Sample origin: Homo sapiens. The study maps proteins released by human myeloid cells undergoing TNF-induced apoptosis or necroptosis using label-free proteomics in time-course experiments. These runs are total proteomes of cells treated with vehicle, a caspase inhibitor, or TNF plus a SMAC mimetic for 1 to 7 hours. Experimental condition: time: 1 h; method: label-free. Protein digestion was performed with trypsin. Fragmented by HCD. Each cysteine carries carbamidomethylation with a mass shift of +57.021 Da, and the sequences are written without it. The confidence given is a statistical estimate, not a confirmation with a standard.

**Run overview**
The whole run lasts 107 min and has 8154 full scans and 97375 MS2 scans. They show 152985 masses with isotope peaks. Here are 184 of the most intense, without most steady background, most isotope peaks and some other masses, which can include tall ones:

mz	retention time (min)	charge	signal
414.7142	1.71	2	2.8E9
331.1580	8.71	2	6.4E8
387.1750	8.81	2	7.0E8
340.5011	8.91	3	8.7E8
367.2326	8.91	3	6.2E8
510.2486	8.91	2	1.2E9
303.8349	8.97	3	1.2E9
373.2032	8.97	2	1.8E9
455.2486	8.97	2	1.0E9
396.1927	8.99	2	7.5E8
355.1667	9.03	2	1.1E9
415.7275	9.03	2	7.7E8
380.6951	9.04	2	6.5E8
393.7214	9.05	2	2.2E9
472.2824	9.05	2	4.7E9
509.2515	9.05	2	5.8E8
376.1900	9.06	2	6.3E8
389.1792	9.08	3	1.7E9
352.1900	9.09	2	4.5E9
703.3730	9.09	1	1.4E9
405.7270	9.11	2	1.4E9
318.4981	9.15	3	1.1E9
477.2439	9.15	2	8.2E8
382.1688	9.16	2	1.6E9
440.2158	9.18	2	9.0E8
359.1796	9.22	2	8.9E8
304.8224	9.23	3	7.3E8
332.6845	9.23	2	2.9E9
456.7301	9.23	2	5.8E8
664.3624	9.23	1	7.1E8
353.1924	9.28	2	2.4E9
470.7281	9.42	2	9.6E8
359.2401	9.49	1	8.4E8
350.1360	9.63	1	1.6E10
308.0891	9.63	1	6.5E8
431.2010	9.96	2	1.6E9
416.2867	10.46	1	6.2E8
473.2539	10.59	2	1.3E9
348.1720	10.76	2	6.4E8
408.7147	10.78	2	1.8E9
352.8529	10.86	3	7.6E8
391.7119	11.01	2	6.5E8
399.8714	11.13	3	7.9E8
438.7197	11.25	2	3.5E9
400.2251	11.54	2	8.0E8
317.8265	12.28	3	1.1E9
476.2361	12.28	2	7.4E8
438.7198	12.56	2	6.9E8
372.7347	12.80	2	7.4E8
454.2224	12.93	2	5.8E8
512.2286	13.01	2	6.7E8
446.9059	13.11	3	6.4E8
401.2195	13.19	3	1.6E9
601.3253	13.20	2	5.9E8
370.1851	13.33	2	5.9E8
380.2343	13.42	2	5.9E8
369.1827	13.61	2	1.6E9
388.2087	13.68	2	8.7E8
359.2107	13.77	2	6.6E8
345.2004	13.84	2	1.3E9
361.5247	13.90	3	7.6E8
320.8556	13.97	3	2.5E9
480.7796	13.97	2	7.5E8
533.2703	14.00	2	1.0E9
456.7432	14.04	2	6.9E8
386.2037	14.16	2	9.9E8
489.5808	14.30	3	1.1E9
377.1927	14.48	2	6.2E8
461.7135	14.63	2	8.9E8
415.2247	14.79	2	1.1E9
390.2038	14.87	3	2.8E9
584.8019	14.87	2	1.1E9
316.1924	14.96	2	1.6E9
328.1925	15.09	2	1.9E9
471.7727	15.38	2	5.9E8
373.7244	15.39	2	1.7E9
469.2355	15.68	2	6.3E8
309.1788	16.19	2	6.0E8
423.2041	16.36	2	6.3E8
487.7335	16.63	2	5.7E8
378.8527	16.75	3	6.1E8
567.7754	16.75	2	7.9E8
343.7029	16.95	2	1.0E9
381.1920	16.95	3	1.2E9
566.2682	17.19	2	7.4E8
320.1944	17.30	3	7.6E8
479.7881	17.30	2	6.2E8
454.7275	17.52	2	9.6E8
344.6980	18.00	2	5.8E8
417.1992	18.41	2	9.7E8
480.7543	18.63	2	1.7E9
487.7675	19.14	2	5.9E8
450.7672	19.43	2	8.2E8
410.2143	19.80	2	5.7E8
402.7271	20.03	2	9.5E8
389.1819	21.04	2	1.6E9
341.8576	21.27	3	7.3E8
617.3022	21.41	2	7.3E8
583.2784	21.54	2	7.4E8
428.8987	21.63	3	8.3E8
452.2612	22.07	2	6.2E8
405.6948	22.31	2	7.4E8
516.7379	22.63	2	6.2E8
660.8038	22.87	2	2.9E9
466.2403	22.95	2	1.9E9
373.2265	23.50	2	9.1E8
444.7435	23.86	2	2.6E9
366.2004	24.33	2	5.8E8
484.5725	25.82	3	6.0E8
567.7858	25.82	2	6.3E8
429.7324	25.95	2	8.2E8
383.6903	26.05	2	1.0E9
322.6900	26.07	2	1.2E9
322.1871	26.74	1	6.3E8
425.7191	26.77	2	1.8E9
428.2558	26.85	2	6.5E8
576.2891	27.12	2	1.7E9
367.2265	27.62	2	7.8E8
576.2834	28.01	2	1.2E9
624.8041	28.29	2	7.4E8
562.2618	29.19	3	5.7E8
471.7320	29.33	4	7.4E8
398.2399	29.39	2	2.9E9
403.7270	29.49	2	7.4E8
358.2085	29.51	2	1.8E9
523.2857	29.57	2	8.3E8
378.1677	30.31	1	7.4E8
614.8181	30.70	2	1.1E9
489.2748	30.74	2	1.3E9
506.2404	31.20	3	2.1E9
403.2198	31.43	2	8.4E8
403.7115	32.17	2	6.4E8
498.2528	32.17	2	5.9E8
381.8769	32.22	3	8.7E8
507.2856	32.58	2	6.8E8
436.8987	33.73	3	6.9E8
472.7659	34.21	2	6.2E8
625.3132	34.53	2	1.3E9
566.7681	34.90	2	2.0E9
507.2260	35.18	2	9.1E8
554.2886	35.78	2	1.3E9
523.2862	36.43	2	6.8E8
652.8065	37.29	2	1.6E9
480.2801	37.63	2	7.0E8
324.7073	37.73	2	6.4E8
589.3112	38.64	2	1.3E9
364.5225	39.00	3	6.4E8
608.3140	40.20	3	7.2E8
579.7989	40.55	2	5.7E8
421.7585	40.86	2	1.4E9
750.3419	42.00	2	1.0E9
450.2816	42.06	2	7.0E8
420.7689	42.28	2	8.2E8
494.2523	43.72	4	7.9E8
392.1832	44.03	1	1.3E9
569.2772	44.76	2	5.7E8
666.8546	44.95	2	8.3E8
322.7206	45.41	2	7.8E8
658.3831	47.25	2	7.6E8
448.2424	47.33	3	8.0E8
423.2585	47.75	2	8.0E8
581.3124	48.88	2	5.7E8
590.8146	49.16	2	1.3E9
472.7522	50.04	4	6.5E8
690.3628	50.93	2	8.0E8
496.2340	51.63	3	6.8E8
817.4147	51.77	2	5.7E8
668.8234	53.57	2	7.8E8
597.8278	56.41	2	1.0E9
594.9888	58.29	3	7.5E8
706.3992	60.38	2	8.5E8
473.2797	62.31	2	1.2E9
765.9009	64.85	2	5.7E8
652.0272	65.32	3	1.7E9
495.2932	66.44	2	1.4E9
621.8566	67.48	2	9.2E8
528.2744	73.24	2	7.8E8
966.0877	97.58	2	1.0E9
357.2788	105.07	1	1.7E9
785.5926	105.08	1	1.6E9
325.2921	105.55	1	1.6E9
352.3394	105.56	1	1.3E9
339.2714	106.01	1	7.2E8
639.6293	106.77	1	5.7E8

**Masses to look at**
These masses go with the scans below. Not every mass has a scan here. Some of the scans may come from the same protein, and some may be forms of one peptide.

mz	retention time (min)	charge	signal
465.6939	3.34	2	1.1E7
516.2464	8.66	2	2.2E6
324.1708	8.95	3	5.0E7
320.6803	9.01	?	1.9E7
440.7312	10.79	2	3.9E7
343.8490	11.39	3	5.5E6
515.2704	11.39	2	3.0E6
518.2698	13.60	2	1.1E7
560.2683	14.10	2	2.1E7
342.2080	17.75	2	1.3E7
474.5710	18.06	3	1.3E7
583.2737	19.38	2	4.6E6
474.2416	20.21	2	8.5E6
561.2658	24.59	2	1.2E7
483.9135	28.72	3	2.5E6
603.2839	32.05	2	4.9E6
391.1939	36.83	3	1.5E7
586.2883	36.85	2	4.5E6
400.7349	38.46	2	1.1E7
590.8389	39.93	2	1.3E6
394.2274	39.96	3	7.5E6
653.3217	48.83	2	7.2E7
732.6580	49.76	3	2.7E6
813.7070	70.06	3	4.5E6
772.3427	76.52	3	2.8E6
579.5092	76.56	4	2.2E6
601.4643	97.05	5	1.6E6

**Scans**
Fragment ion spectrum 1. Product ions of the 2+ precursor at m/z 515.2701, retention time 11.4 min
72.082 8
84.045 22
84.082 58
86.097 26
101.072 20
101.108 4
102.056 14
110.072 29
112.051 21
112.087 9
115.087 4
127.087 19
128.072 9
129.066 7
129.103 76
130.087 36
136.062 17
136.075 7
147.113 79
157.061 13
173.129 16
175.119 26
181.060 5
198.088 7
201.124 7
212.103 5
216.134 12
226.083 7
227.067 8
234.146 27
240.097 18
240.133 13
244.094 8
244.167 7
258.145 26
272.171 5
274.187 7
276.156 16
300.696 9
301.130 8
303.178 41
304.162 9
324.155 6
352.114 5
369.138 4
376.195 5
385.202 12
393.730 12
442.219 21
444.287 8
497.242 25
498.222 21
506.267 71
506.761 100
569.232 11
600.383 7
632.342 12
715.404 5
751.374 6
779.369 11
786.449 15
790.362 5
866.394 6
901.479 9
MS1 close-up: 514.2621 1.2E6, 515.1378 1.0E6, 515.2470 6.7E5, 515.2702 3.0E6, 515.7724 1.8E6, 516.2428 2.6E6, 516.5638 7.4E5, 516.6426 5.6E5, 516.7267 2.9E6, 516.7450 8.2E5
Call: QDADRPLSK
Conf.: near certain, 99%
Other candidates: nothing close
Peaks accounted for:
  84.045 imm Q-NH3
  84.082 imm K-NH3
  86.097 imm L/I
  101.072 a1
  101.108 imm K
  112.087 imm R-NH3
  129.103 y1-H2O
  130.087 y1-NH3
  147.113 y1
  173.129 internal-LS-CO
  201.124 internal-LS
  216.134 y2-H2O
  226.083 b2-H2O
  227.067 b2-NH3
  234.146 y2
  244.094 b2
  300.696 y5++
  393.730 y7++
  442.219 b8++
  444.287 y4
  506.267 precursor-H2O++
  506.761 precursor-NH3++
  569.232 b5-NH3
  600.383 y5
  779.369 b7-NH3
  786.449 y7
  866.394 b8-NH3
  901.479 y8

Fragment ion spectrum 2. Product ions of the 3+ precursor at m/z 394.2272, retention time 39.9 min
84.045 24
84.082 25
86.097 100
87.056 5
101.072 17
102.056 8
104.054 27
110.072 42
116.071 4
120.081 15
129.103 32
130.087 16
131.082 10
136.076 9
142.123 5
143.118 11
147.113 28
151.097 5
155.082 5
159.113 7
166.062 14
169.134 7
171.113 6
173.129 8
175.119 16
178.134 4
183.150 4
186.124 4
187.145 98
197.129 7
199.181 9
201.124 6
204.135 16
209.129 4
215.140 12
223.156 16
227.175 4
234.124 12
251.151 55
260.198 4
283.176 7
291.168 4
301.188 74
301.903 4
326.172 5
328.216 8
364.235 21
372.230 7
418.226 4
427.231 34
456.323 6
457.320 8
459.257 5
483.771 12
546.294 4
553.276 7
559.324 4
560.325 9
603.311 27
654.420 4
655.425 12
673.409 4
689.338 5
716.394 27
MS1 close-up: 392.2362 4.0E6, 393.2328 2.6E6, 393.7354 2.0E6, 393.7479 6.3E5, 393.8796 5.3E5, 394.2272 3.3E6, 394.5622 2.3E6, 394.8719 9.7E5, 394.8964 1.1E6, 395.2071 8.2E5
Call: TLLHLGSSAPGK
Conf.: near certain, 99%
Other candidates: nothing close
Peaks accounted for:
  84.082 imm K-NH3
  86.097 imm L/I
  110.072 imm H
  129.103 y1-H2O
  130.087 y1-NH3
  143.118 internal-LG-CO
  147.113 y1
  151.097 y3++
  155.082 internal-PG
  171.113 internal-LG
  186.124 y2-H2O
  187.145 a2
  197.129 b2-H2O
  199.181 internal-LL-CO
  204.135 y2
  215.140 b2
  223.156 internal-LH-CO
  227.175 internal-LL
  251.151 internal-LH
  283.176 y3-H2O
  301.188 y3
  364.235 internal-LLH
  418.226 y9-H2O++
  427.231 y9++
  459.257 y5
  483.771 y10++
  546.294 y6
  603.311 y7
  716.394 y8

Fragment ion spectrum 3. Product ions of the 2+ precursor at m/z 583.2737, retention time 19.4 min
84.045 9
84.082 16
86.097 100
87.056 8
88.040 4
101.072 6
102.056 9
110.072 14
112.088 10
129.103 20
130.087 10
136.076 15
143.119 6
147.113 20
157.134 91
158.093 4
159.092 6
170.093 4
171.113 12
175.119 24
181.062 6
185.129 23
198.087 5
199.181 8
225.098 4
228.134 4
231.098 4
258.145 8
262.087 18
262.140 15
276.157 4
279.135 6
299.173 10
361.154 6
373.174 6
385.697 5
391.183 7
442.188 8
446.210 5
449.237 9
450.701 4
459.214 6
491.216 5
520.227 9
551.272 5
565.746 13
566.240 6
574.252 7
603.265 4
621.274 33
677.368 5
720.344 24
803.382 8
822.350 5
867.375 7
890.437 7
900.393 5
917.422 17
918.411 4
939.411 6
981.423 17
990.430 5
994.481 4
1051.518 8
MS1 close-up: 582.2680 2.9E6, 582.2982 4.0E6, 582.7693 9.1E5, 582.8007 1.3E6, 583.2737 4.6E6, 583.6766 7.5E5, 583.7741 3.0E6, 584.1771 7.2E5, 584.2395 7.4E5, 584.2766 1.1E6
Call: AINM(+15.99)VTEEDK
Conf.: near certain, 99%
Other candidates: nothing close
Peaks accounted for:
  84.045 imm E-H2O
  84.082 imm K-NH3
  86.097 imm L/I
  87.056 imm N
  88.040 imm D
  102.056 imm E
  129.103 y1-H2O
  130.087 y1-NH3
  147.113 y1
  157.134 a2
  185.129 b2
  228.134 internal-IN
  231.098 internal-TE
  262.087 internal-NM(+15.99)
  262.140 y2
  299.173 b3
  361.154 internal-NM(+15.99)V
  373.174 y3-H2O
  391.183 y3
  446.210 b4
  459.214 y8-CH4SO++
  491.216 y8++
  520.227 y4
  603.265 y5-H2O
  621.274 y5
  720.344 y6
  803.382 y7-CH4SO
  867.375 y7
  917.422 y8-CH4SO
  981.423 y8

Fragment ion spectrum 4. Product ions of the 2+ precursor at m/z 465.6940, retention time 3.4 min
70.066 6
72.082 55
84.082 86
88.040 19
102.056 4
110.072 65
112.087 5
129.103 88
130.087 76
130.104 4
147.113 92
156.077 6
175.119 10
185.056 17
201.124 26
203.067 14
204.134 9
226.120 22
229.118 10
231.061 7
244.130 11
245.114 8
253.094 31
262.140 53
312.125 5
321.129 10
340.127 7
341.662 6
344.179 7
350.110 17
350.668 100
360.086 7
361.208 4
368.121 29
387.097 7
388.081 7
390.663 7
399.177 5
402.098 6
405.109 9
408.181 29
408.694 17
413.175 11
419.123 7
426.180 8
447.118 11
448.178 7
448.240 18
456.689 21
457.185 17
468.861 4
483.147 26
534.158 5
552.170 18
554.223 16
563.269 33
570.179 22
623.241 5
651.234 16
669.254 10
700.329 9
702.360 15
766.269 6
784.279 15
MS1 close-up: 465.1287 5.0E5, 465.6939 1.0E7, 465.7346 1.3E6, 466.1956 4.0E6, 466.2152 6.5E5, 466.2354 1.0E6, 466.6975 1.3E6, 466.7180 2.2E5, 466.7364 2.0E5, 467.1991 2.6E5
Call: DDHDSVDK
Conf.: near certain, 99%
Other candidates: nothing close
Peaks accounted for:
  72.082 imm V
  84.082 imm K-NH3
  88.040 a1
  110.072 imm H
  129.103 y1-H2O
  130.087 y1-NH3
  130.104 y1-H2O M+1
  147.113 y1
  203.067 a2
  231.061 b2
  244.130 y2-H2O
  245.114 y2-NH3
  253.094 internal-DH
  262.140 y2
  340.127 a3
  341.662 y6-H2O++
  344.179 y3-NH3
  350.110 b3-H2O
  350.668 y6++
  361.208 y3
  368.121 b3
  399.177 y7-H2O++
  408.181 y7++
  448.240 y4
  456.689 precursor-H2O++
  457.185 precursor-NH3++
  483.147 b4
  552.170 b5-H2O
  563.269 y5
  570.179 b5
  651.234 b6-H2O
  669.254 b6
  700.329 y6
  766.269 b7-H2O
  784.279 b7

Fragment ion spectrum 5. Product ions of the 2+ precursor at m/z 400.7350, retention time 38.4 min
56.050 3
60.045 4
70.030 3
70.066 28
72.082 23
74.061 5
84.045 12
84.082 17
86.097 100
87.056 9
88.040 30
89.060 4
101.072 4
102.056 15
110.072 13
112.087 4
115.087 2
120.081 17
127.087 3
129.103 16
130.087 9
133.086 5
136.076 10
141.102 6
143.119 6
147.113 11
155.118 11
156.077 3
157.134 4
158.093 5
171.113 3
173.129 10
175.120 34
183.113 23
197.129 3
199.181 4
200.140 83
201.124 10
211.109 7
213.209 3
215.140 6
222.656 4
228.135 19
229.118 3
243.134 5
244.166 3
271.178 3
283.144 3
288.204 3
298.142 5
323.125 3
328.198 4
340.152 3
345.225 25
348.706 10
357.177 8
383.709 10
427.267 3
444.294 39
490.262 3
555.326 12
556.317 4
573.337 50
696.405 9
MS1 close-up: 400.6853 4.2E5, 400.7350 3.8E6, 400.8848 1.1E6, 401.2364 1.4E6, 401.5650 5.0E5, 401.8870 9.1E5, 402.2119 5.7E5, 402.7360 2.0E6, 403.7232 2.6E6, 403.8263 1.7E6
Call: NLEVGIR
Conf.: near certain, 99%
Other candidates: nothing close
Peaks accounted for:
  72.082 imm V
  84.045 imm E-H2O
  86.097 imm L/I
  87.056 a1
  102.056 imm E
  112.087 imm R-NH3
  143.119 internal-GI-CO
  158.093 y1-NH3
  171.113 internal-GI
  175.120 y1
  200.140 a2
  201.124 internal-EV-CO
  211.109 b2-NH3
  215.140 internal-LE-CO
  228.135 b2
  229.118 internal-EV
  243.134 internal-LE
  271.178 y2-NH3
  288.204 y2
  328.198 y3-NH3
  340.152 b3-NH3
  345.225 y3
  357.177 b3
  427.267 y4-NH3
  444.294 y4
  555.326 y5-H2O
  573.337 y5

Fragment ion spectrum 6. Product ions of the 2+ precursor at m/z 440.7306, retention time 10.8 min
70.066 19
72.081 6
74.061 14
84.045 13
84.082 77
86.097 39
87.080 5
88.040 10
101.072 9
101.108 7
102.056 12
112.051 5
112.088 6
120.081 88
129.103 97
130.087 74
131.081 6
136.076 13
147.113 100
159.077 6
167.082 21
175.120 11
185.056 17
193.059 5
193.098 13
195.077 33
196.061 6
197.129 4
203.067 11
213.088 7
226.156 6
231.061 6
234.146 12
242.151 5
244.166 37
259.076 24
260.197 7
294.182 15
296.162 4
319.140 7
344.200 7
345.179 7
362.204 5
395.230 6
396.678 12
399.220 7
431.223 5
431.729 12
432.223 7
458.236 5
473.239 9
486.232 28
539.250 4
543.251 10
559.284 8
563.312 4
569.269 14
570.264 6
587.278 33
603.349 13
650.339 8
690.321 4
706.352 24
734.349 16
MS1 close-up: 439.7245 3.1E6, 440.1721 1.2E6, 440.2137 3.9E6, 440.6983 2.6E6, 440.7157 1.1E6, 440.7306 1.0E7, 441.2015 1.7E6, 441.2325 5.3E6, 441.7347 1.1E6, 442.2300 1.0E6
Call: REAETFK
Conf.: very likely, 85%
Other candidates: nothing close
Peaks accounted for:
  74.061 imm T
  84.045 imm E-H2O
  84.082 imm K-NH3
  101.108 imm K
  102.056 imm E
  112.088 imm R-NH3
  120.081 imm F
  129.103 y1-H2O
  130.087 y1-NH3
  147.113 y1
  294.182 y2
  395.230 y3
  431.729 precursor-H2O++
  458.236 a4
  486.232 b4
  559.284 a5
  569.269 b5-H2O
  587.278 b5
  706.352 a6
  734.349 b6

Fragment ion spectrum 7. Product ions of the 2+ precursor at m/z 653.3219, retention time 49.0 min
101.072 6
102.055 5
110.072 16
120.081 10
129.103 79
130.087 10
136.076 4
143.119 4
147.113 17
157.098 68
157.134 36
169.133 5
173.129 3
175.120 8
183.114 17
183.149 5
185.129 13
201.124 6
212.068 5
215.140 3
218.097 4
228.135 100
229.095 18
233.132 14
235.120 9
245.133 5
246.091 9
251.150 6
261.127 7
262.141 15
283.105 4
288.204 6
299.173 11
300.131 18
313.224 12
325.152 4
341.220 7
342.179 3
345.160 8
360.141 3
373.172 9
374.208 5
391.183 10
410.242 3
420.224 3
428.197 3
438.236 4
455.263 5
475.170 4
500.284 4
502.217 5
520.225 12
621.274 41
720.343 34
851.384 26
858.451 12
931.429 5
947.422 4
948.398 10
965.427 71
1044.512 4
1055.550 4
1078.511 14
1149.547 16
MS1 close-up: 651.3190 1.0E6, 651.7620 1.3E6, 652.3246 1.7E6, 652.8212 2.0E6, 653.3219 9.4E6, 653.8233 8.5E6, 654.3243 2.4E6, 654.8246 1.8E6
Compared with scan 3, the neutral mass is about 140.10 Da heavier. Recurring here: that scan's y1, y2, y3, y4, y5 and y6.
Call: GVAINMVTEEDK
Conf.: near certain, 99%
Other candidates: nothing close
Peaks accounted for:
  102.055 imm E
  129.103 a2
  130.087 y1-NH3
  147.113 y1
  157.098 b2
  157.134 internal-AI-CO
  173.129 internal-VT-CO
  183.114 internal-VT-H2O
  185.129 internal-AI
  201.124 internal-VT
  218.097 internal-NM-CO
  228.135 b3
  246.091 internal-NM
  262.141 y2
  299.173 internal-AIN
  313.224 a4
  341.220 b4
  345.160 internal-NMV
  360.141 internal-TEE
  373.172 y3-H2O
  391.183 y3
  438.236 b5-NH3
  455.263 b5
  475.170 internal-TEED
  502.217 y4-H2O
  520.225 y4
  621.274 y5
  720.343 y6
  851.384 y7
  947.422 y8-H2O
  948.398 y8-NH3
  965.427 y8
  1044.512 b10
  1078.511 y9
  1149.547 y10

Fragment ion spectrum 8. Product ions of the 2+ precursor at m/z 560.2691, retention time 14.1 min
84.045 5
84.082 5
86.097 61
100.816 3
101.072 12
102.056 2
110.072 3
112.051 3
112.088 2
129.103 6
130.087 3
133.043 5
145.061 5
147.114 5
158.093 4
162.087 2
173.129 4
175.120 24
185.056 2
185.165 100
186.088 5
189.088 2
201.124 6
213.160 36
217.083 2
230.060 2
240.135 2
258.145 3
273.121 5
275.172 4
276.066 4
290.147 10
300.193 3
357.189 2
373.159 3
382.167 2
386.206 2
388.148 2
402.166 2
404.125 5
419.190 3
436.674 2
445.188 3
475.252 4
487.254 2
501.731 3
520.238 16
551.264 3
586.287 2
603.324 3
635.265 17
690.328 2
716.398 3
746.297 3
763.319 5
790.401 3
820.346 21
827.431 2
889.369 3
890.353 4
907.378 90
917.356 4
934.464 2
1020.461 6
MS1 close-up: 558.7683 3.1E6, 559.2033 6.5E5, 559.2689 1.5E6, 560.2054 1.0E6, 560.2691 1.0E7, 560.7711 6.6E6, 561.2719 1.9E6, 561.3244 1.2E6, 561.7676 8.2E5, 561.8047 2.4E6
Call: VLSGQDTEDR
Conf.: near certain, 99%
Other candidates: nothing close
Peaks accounted for:
  84.045 imm E-H2O
  86.097 imm L/I
  101.072 imm Q
  102.056 imm E
  112.088 imm R-NH3
  145.061 internal-SG
  158.093 y1-NH3
  173.129 internal-LS-CO
  175.120 y1
  185.165 a2
  186.088 internal-GQ
  189.088 internal-DT-CO
  201.124 internal-LS
  213.160 b2
  217.083 internal-DT
  240.135 internal-LSG-H2O
  258.145 internal-LSG
  273.121 y2-NH3
  290.147 y2
  300.193 b3
  373.159 y6-H2O++
  382.167 y6++
  386.206 internal-LSGQ
  388.148 internal-SGQD
  402.166 y3-NH3
  419.190 y3
  445.188 y8-H2O++
  501.731 y9-H2O++
  520.238 y4
  551.264 precursor-H2O++
  635.265 y5
  746.297 y6-NH3
  763.319 y6
  820.346 y7
  889.369 y8-H2O
  890.353 y8-NH3
  907.378 y8
  1020.461 y9

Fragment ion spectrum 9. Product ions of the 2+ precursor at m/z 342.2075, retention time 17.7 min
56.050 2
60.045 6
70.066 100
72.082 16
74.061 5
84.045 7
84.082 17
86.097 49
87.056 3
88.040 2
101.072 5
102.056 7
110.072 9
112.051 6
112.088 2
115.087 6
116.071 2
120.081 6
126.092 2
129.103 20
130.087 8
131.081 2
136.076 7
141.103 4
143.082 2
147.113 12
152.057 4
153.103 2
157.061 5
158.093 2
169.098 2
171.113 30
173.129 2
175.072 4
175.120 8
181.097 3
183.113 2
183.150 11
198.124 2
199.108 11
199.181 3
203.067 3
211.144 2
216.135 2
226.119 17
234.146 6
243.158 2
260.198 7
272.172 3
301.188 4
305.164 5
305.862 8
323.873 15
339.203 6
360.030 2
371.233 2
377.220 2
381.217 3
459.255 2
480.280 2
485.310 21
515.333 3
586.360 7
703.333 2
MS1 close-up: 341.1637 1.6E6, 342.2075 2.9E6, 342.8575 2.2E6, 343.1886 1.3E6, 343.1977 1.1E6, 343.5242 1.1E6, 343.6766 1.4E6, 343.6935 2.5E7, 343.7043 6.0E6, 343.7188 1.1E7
Call: AASPPLK
Conf.: likely, 75%
Other candidates: nothing close
Peaks accounted for:
  60.045 imm S
  70.066 imm P
  84.082 imm K-NH3
  86.097 imm L/I
  115.087 a2
  129.103 y1-H2O
  130.087 y1-NH3
  143.082 b2
  147.113 y1
  260.198 y2

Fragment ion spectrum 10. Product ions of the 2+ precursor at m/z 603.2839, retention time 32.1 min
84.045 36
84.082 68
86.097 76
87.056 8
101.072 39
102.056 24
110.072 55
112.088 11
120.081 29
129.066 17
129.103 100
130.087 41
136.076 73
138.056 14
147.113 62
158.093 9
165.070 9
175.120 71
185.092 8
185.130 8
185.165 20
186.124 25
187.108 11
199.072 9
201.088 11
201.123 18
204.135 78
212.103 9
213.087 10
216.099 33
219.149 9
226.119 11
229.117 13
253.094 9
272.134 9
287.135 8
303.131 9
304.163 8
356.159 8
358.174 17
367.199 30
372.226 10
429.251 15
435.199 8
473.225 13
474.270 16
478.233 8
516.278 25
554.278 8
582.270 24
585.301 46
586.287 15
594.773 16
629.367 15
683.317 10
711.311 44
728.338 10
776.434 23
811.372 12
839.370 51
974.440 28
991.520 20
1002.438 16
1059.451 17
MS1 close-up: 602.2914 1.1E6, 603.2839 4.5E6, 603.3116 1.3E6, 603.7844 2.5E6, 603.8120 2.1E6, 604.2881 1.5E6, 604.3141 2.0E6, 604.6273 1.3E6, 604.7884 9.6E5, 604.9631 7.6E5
Call: RDYFEQYGK
Conf.: near certain, 99%
Other candidates: nothing close
Peaks accounted for:
  84.045 imm E-H2O
  84.082 imm K-NH3
  101.072 imm Q
  102.056 imm E
  112.088 imm R-NH3
  120.081 imm F
  129.103 y1-H2O
  130.087 y1-NH3
  136.076 imm Y
  147.113 y1
  186.124 y2-H2O
  187.108 y2-NH3
  204.135 y2
  272.134 b2
  356.159 b5++
  367.199 y3
  435.199 b3
  478.233 y4-NH3
  554.278 a4
  582.270 b4
  594.773 precursor-NH3++
  683.317 a5
  711.311 b5
  811.372 a6
  839.370 b6
  974.440 a7
  1002.438 b7
  1059.451 b8

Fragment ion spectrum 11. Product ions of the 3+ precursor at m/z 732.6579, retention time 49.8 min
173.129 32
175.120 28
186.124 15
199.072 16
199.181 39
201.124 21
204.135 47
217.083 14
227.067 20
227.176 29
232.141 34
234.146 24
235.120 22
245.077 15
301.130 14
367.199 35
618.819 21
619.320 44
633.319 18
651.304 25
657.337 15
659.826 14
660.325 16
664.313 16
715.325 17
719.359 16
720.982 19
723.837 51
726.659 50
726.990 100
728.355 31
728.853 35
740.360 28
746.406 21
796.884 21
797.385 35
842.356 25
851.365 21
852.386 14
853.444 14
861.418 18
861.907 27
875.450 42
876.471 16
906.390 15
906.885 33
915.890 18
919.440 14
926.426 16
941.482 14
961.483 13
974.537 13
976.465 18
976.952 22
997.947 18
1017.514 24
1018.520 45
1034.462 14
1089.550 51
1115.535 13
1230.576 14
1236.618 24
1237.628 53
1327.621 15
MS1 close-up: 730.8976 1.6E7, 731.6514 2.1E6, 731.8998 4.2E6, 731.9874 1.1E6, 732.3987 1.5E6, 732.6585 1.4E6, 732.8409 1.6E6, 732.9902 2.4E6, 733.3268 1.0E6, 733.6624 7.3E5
Against scan 10, this peptide measures about 990.40 Da heavier. Recurring here: that scan's y2 and y3. Shifted by that mass, divided by the ion's charge: that scan's b5++ to 851.365 (b13++ here).
Call: EDTEEHHLRDYFEQYGK
Conf.: near certain, 99%
Other candidates: nothing close
Peaks accounted for:
  186.124 y2-H2O
  204.135 y2
  217.083 a2
  227.067 b2-H2O
  245.077 b2
  367.199 y3
  651.304 y10-NH3++
  659.826 y10++
  660.325 y10++ M+1
  719.359 y11-H2O++
  726.659 precursor-H2O+++
  726.990 precursor-NH3+++
  728.355 y11++
  728.853 y11++ M+1
  796.884 y12++
  797.385 y12++ M+1
  842.356 b13-H2O++
  851.365 b13++
  861.418 y13++
  906.390 b14-H2O++
  906.885 b14-NH3++
  976.465 y15++

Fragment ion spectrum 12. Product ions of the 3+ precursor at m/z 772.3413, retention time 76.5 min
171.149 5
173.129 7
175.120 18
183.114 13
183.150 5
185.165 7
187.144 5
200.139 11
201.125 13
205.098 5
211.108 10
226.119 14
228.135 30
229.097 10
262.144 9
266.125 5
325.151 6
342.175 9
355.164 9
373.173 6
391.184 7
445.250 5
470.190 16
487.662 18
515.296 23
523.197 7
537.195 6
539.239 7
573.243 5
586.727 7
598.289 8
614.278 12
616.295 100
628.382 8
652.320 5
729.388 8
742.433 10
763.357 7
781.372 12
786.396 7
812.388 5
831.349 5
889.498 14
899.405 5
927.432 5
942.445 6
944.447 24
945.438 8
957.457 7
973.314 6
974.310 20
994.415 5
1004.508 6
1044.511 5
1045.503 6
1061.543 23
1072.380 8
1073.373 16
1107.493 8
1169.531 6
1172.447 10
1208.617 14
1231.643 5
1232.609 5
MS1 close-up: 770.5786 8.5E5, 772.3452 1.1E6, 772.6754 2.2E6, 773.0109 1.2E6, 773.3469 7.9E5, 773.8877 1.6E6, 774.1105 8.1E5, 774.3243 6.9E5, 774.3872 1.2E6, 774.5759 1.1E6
Call: INNACFEAVVVTNTIPQEDK + an iron(III) ion in place of three protons (+52.911 Da) (site open)
Conf.: very likely, 90%
Other candidates: nothing close
Peaks accounted for:
  200.139 a2
  211.108 b2-NH3
  228.135 b2
  262.144 y2
  325.151 b3-NH3
  342.175 b3
  355.164 internal-PQE
  373.173 y3-H2O
  391.184 y3
  470.190 internal-PQED
  573.243 b5
  598.289 y5-H2O
  616.295 y5
  729.388 y6
  927.432 y8-NH3
  973.314 b8
  1045.503 y9
  1072.380 b9

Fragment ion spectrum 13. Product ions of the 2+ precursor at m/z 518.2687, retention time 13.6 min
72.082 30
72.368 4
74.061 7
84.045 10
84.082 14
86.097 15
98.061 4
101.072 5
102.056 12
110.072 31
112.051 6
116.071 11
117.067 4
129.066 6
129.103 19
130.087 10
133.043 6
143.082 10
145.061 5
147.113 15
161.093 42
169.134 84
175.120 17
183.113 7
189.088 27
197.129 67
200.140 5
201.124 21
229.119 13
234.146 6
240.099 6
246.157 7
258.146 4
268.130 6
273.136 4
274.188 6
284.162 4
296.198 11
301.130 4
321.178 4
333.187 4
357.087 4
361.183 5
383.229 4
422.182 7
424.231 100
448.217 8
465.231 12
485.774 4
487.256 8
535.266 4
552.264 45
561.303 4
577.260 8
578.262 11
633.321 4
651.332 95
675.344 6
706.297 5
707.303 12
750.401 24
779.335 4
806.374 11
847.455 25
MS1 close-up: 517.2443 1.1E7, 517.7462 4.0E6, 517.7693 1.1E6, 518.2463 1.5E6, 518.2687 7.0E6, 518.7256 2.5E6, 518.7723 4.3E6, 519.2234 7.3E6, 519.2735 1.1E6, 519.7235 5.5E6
Call: TSPVVSGSSSK
Conf.: near certain, 99%
Other candidates: nothing close
Peaks accounted for:
  72.082 imm V
  74.061 a1
  84.082 imm K-NH3
  117.067 internal-SG-CO
  129.103 y1-H2O
  130.087 y1-NH3
  145.061 internal-SG
  147.113 y1
  161.093 a2
  169.134 internal-PV-CO
  189.088 b2
  197.129 internal-PV
  234.146 y2
  258.146 a3
  268.130 b3-H2O
  284.162 internal-SPV
  296.198 internal-PVV
  321.178 y3
  383.229 internal-SPVV
  424.231 y9++
  465.231 y5
  552.264 y6
  633.321 y7-H2O
  651.332 y7
  750.401 y8
  847.455 y9

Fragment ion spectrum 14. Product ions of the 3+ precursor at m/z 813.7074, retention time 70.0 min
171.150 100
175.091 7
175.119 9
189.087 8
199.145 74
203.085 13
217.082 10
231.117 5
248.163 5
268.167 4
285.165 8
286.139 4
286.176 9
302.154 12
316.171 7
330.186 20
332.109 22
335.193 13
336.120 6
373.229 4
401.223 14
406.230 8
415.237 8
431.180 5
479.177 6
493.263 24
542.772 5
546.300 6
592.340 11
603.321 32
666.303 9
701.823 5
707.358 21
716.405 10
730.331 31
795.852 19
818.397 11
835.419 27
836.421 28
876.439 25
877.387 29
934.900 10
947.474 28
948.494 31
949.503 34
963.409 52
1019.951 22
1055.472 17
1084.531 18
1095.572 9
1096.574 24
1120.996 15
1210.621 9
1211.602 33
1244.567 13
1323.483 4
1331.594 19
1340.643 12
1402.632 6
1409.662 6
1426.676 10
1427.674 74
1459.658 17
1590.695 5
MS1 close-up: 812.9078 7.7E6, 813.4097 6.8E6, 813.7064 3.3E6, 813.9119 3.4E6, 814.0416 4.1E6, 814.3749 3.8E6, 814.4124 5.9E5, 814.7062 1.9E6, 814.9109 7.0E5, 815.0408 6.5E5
Call: VVMALGDYMGASCHACIGGTNVR
Conf.: near certain, 99%
Other candidates: nothing close
Peaks accounted for:
  171.150 a2
  175.091 internal-MA-CO
  175.119 y1
  199.145 b2
  203.085 internal-MA
  231.117 internal-VM
  286.139 internal-LGD
  302.154 internal-VMA
  316.171 internal-MAL
  330.186 b3
  336.120 internal-GDY
  373.229 a4
  401.223 b4
  415.237 internal-VMAL
  542.772 y10++
  546.300 y5
  603.321 y6
  666.303 y12++
  701.823 y13++
  716.405 y7
  730.331 y14++
  795.852 y15++
  876.439 y8
  877.387 y16++
  934.900 y17++
  947.474 y9
  963.409 y18++
  1019.951 y19++
  1055.472 y20++
  1084.531 y10
  1120.996 y21++
  1244.567 y11
  1331.594 y12
  1402.632 y13
  1459.658 y14
  1590.695 y15
Looks chimeric with: VVSEDFLQDVSASTK, 2+, precursor 812.91. Ions: y2 248.163, b3 286.176, y3 335.193, y4 406.230, y5 493.263, y7 707.358, y8 835.419, y10 1095.572, y13 1426.676

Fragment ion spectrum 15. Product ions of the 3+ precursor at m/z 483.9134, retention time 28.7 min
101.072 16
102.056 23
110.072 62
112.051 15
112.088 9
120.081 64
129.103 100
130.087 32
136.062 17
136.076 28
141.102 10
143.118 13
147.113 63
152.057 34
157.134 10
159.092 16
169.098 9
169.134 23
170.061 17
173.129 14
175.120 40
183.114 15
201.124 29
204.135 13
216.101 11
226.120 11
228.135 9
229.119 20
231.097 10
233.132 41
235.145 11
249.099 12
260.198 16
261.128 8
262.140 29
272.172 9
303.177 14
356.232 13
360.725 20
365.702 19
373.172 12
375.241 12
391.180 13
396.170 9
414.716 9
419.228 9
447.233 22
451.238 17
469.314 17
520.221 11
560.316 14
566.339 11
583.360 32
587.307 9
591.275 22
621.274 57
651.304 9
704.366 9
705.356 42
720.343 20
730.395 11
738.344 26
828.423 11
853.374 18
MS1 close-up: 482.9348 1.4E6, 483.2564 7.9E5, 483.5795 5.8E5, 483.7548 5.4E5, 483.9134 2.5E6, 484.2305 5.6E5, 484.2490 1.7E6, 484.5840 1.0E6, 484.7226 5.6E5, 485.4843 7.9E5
Against scan 3, this peptide measures about 284.19 Da heavier. Shared peaks include that scan's y1, y2, y3, y4, y5 and y6. Shifted by that mass: that scan's b2 to 469.314 (b5 here), b3 to 583.360 (b6 here), b4 to 730.395 (b7 here).
Call: KGVAINM(+15.99)VTEEDK
Conf.: near certain, 99%
Other candidates: nothing close
Peaks accounted for:
  102.056 imm E
  129.103 y1-H2O
  130.087 y1-NH3
  147.113 y1
  169.098 b2-NH3
  228.135 internal-GVA
  262.140 y2
  356.232 b4
  365.702 b7++
  373.172 y3-H2O
  391.180 y3
  469.314 b5
  520.221 y4
  566.339 b6-NH3
  583.360 b6
  621.274 y5
  720.343 y6
  730.395 b7

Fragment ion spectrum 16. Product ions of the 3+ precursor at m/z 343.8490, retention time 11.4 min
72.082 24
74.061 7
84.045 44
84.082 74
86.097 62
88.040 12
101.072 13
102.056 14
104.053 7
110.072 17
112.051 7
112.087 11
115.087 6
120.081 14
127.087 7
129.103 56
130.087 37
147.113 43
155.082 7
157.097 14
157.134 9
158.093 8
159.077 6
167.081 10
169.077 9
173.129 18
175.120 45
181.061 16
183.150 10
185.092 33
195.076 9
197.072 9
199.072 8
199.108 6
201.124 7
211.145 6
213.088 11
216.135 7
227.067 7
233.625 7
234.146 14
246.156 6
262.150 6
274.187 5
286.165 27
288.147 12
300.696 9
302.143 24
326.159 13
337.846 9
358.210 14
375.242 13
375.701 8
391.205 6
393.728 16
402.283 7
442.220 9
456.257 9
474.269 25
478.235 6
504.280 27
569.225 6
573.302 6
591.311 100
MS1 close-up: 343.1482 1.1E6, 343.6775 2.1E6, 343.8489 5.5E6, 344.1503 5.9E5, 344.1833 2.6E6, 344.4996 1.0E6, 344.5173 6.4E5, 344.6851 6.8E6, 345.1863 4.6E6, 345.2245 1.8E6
Same neutral mass as scan 1, at another charge and at about the same time. Shared peaks include that scan's b8++, y1, y2, y5++ and y7++.
Call: QDADRPLSK
Conf.: near certain, 99%
Other candidates: nothing close
Peaks accounted for:
  74.061 y1++
  84.045 imm Q-NH3
  84.082 imm K-NH3
  86.097 imm L/I
  88.040 imm D
  101.072 a1
  112.087 imm R-NH3
  129.103 y1-H2O
  130.087 y1-NH3
  147.113 y1
  216.135 y2-H2O
  227.067 b2-NH3
  234.146 y2
  300.696 y5++
  337.846 precursor-H2O+++
  358.210 y6++
  393.728 y7++
  442.220 b8++

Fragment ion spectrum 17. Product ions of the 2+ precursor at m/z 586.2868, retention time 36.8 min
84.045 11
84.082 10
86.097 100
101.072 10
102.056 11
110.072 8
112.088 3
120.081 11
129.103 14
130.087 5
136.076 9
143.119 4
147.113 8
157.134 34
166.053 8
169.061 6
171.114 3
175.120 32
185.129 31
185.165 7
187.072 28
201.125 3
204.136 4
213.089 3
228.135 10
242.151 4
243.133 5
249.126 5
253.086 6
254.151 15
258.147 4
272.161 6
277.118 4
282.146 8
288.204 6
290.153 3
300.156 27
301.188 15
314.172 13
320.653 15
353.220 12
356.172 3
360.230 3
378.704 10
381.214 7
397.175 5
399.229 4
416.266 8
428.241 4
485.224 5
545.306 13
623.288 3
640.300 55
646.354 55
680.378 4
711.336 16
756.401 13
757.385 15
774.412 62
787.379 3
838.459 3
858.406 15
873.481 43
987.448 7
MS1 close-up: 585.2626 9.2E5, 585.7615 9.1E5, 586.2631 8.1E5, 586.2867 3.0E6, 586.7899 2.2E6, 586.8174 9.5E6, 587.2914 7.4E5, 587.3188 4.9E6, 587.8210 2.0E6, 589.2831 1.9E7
Call: ALEFAPACHR
Conf.: near certain, 99%
Other candidates: nothing close
Peaks accounted for:
  84.045 imm E-H2O
  86.097 imm L/I
  102.056 imm E
  110.072 imm H
  112.088 imm R-NH3
  120.081 imm F
  157.134 a2
  175.120 y1
  185.129 b2
  314.172 b3
  320.653 y5++
  356.172 y6++
  485.224 y8-H2O++
  640.300 y5
  711.336 y6
  858.406 y7
  987.448 y8

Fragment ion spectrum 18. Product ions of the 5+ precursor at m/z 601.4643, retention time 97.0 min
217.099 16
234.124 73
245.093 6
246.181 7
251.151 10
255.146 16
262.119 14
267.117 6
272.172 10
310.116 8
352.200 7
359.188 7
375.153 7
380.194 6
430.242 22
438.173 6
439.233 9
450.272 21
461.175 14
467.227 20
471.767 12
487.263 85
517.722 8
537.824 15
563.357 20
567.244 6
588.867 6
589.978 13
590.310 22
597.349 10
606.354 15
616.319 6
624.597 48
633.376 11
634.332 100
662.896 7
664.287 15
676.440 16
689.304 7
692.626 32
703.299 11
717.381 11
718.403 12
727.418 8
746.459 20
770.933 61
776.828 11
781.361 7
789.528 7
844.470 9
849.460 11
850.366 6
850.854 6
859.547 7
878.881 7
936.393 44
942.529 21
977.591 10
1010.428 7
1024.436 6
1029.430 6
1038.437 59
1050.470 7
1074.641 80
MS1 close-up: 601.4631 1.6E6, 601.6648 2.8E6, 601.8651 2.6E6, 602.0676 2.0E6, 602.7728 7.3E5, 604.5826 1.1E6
Call: DGHQSSHGDIFSHFFGDFGFM(+15.99)FGGTPR
Conf.: near certain, 99%
Other candidates: nothing close
Peaks accounted for:
  255.146 y2-NH3
  262.119 internal-FGG
  272.172 y2
  310.116 b3
  375.153 b7++
  430.242 y4
  438.173 b4
  461.175 b9++
  487.263 y5
  517.722 b10++
  567.244 b15+++
  616.319 y6-H2O
  624.597 b17+++
  634.332 y6
  692.626 b19+++
  703.299 b13++
  776.828 b14++
  781.361 y7
  850.366 b15++
  878.881 b16++
  936.393 b17++
  1029.430 b19-H2O++
  1038.437 b19++

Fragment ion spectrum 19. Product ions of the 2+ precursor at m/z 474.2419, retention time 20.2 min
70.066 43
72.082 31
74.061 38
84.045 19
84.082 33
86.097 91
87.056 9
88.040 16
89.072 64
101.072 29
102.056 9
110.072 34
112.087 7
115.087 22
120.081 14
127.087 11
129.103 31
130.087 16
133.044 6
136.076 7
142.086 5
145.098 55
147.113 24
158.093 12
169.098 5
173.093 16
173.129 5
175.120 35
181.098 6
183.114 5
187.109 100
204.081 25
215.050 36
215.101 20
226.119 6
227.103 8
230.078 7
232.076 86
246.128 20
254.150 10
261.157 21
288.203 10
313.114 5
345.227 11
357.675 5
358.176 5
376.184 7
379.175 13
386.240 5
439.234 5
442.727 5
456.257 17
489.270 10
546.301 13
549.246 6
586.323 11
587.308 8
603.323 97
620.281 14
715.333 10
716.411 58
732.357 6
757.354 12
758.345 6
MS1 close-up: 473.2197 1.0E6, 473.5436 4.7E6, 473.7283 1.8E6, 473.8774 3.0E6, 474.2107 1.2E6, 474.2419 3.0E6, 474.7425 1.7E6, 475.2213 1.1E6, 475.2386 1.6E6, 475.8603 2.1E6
Against scan 14, the neutral mass is about 1491.63 Da lighter. The peaks in common include scan 14's y1, y5, y6 and y7.
Call: ACIGGTNVR
Conf.: near certain, 99%
Other candidates: nothing close
Peaks accounted for:
  72.082 imm V
  74.061 imm T
  86.097 imm L/I
  87.056 imm N
  112.087 imm R-NH3
  133.044 imm C(cam)
  158.093 y1-NH3
  175.120 y1
  204.081 a2
  232.076 b2
  546.301 y5
  603.323 y6
  716.411 y7

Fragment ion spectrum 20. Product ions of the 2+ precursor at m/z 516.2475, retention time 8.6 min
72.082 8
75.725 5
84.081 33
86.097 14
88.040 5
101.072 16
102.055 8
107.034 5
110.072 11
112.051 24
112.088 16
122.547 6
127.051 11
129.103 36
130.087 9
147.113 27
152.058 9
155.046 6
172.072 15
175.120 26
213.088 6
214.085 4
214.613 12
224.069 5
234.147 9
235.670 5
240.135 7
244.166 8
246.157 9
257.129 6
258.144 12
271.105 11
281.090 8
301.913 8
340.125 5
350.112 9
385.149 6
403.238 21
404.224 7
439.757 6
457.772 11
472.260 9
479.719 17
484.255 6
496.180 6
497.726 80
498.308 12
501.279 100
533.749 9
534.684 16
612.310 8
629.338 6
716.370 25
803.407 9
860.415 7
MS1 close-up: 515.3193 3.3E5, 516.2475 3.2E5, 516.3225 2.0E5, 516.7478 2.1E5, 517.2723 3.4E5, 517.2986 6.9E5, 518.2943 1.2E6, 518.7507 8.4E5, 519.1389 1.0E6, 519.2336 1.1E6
Call: GNGSSQPGTAR
Conf.: near certain, 99%
Other candidates: nothing close
Peaks accounted for:
  101.072 imm Q
  112.088 imm R-NH3
  155.046 b2-NH3
  172.072 b2
  175.120 y1
  246.157 y2
  385.149 b5-H2O
  404.224 y4
  484.255 y5-NH3
  501.279 y5
  612.310 y6-NH3
  629.338 y6
  716.370 y7
  803.407 y8

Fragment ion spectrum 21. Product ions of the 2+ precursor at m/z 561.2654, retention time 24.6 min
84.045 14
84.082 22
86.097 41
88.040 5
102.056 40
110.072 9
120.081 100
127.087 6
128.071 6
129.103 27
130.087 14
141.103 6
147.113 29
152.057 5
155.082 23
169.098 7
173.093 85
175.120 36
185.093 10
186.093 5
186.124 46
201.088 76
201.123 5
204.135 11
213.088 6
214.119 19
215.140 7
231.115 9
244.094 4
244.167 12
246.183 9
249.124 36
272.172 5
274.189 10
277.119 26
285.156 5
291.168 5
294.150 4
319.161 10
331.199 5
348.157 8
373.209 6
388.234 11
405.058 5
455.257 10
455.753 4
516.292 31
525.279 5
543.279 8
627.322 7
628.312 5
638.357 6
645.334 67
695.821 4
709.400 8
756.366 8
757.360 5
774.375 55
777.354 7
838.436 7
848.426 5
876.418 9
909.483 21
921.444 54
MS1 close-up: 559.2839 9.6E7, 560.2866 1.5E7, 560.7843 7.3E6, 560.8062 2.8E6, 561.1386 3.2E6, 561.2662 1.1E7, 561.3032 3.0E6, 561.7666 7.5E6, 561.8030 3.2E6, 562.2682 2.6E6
Call: AEFEEQNVR
Conf.: near certain, 99%
Other candidates: nothing close
Peaks accounted for:
  84.045 imm E-H2O
  102.056 imm E
  120.081 imm F
  173.093 a2
  175.120 y1
  186.124 internal-NV-CO
  201.088 b2
  214.119 internal-NV
  249.124 internal-EF-CO
  274.189 y2
  277.119 internal-EF
  348.157 b3
  388.234 y3
  516.292 y4
  627.322 y5-H2O
  628.312 y5-NH3
  645.334 y5
  756.366 y6-H2O
  774.375 y6
  921.444 y7

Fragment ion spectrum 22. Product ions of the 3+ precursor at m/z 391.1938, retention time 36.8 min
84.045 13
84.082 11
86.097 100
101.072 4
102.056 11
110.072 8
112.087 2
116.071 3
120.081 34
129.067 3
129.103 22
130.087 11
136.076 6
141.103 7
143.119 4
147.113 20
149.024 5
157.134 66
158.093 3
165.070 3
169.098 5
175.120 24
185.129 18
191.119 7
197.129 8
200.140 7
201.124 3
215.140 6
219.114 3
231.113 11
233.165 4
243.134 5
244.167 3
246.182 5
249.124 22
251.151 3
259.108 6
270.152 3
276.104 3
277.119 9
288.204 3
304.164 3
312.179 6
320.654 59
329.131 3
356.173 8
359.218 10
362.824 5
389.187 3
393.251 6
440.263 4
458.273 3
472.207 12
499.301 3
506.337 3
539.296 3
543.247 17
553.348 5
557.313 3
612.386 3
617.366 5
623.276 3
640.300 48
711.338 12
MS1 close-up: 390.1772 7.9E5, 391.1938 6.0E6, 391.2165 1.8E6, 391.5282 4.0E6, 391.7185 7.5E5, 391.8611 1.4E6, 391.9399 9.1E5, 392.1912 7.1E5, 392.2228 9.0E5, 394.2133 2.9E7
The same neutral mass as scan 17, at another charge and at about the same time. The peaks in common include that scan's b2, y1, y5, y5++, y6 and y6++.
Call: ALEFAPACHR
Conf.: near certain, 99%
Other candidates: nothing close
Peaks accounted for:
  84.045 imm E-H2O
  86.097 imm L/I
  102.056 imm E
  110.072 imm H
  112.087 imm R-NH3
  120.081 imm F
  141.103 internal-AP-CO
  157.134 a2
  158.093 y1-NH3
  169.098 internal-AP
  175.120 y1
  185.129 b2
  191.119 internal-FA-CO
  215.140 internal-LE-CO
  219.114 internal-FA
  243.134 internal-LE
  249.124 internal-EF-CO
  259.108 internal-EF-H2O
  277.119 internal-EF
  312.179 y2
  320.654 y5++
  329.131 internal-PAC
  356.173 y6++
  472.207 y3
  543.247 y4
  623.276 y5-NH3
  640.300 y5
  711.338 y6

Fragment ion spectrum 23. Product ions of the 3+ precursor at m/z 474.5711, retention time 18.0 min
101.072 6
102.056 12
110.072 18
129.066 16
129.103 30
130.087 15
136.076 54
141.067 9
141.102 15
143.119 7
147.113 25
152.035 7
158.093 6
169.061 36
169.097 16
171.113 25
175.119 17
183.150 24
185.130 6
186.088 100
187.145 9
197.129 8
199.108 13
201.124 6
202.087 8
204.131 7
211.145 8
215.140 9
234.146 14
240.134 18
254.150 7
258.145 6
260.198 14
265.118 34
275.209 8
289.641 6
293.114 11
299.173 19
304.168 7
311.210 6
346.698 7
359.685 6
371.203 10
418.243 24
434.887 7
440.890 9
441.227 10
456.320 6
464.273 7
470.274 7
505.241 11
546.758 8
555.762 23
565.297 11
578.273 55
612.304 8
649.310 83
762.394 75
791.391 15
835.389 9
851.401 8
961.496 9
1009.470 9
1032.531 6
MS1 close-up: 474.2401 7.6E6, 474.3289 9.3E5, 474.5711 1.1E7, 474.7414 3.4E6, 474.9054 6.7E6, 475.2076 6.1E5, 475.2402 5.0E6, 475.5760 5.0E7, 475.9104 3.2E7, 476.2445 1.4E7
Call: TPLTSADEHVHSK
Conf.: near certain, 99%
Other candidates: nothing close
Peaks accounted for:
  102.056 imm E
  110.072 imm H
  129.103 y1-H2O
  130.087 y1-NH3
  147.113 y1
  171.113 a2
  199.108 b2
  234.146 y2
  304.168 y5++
  359.685 y6-H2O++
  371.203 y3
  440.890 y12+++
  441.227 y12+++ M+1
  470.274 y4
  505.241 y9++
  546.758 y10-H2O++
  555.762 y10++
  612.304 y11++
  851.401 y7
  1009.470 y9

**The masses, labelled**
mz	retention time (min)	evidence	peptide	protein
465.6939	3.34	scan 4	DDHDSVDK	HNRNPA1 (or a close relative)
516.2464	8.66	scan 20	GNGSSQPGTAR	RAB21
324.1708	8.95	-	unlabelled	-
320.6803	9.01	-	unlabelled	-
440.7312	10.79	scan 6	REAETFK	DNAJC7
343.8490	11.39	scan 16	QDADRPLSK	CEP170
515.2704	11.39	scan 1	QDADRPLSK	CEP170
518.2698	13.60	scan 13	TSPVVSGSSSK	CEP170
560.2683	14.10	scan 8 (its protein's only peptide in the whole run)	VLSGQDTEDR	SFT2D2 (rests on one peptide)
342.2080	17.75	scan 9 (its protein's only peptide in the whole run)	AASPPLK (uncertain)	DTX3L, if the peptide is right (rests on one peptide)
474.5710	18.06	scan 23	TPLTSADEHVHSK	CEP170
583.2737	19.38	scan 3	AINM(+15.99)VTEEDK	EIF4A1
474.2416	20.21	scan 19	ACIGGTNVR	EIF4A1 (or a close relative)
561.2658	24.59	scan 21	AEFEEQNVR	CGGBP1
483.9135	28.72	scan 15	KGVAINM(+15.99)VTEEDK	EIF4A1
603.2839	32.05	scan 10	RDYFEQYGK	HNRNPA1 (or a close relative)
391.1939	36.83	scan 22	ALEFAPACHR	DNAJC7
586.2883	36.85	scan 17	ALEFAPACHR	DNAJC7
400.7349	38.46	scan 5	NLEVGIR	C19orf53
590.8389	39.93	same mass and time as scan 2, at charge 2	TLLHLGSSAPGK	CEP170
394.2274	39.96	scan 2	TLLHLGSSAPGK	CEP170
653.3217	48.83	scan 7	GVAINMVTEEDK	EIF4A1
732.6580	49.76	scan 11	EDTEEHHLRDYFEQYGK	HNRNPA1 (or a close relative)
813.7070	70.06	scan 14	VVMALGDYMGASCHACIGGTNVR	EIF4A1
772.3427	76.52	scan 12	INNACFEAVVVTNTIPQEDK plus an iron(III) ion in place of three protons (+52.911 Da), site not determined	PRPS1
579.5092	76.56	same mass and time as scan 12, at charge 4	INNACFEAVVVTNTIPQEDK + an iron(III) ion in place of three protons (+52.911 Da) (site open)	PRPS1
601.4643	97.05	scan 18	DGHQSSHGDIFSHFFGDFGFM(+15.99)FGGTPR	DNAJB11

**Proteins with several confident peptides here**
- Scans 1, 2, 13, 16 and 23: 4 peptides of Centrosomal protein of 170 kDa (CEP170, Q5SW79). These scans cover residues 692-700, 718-729, 1055-1067 and 1078-1088 of its 1584 residues.
- Scans 3, 7, 14, 15 and 19: 5 peptides of Eukaryotic initiation factor 4A-I (EIF4A1, P60842). These scans cover residues 119-141 and 369-381 of its 406 residues. 1 of the peptides could also come from a close relative.
- Scans 4, 10 and 11: 3 peptides of Heterogeneous nuclear ribonucleoprotein A1 (HNRNPA1, P09651). These scans cover residues 114-130 and 154-161 of its 372 residues. Each could also come from a close relative.
- Scans 6, 17 and 22: 2 peptides of DnaJ homolog subfamily C member 7 (DNAJC7, Q99615). These scans cover residues 26-32 and 168-177 of its 494 residues.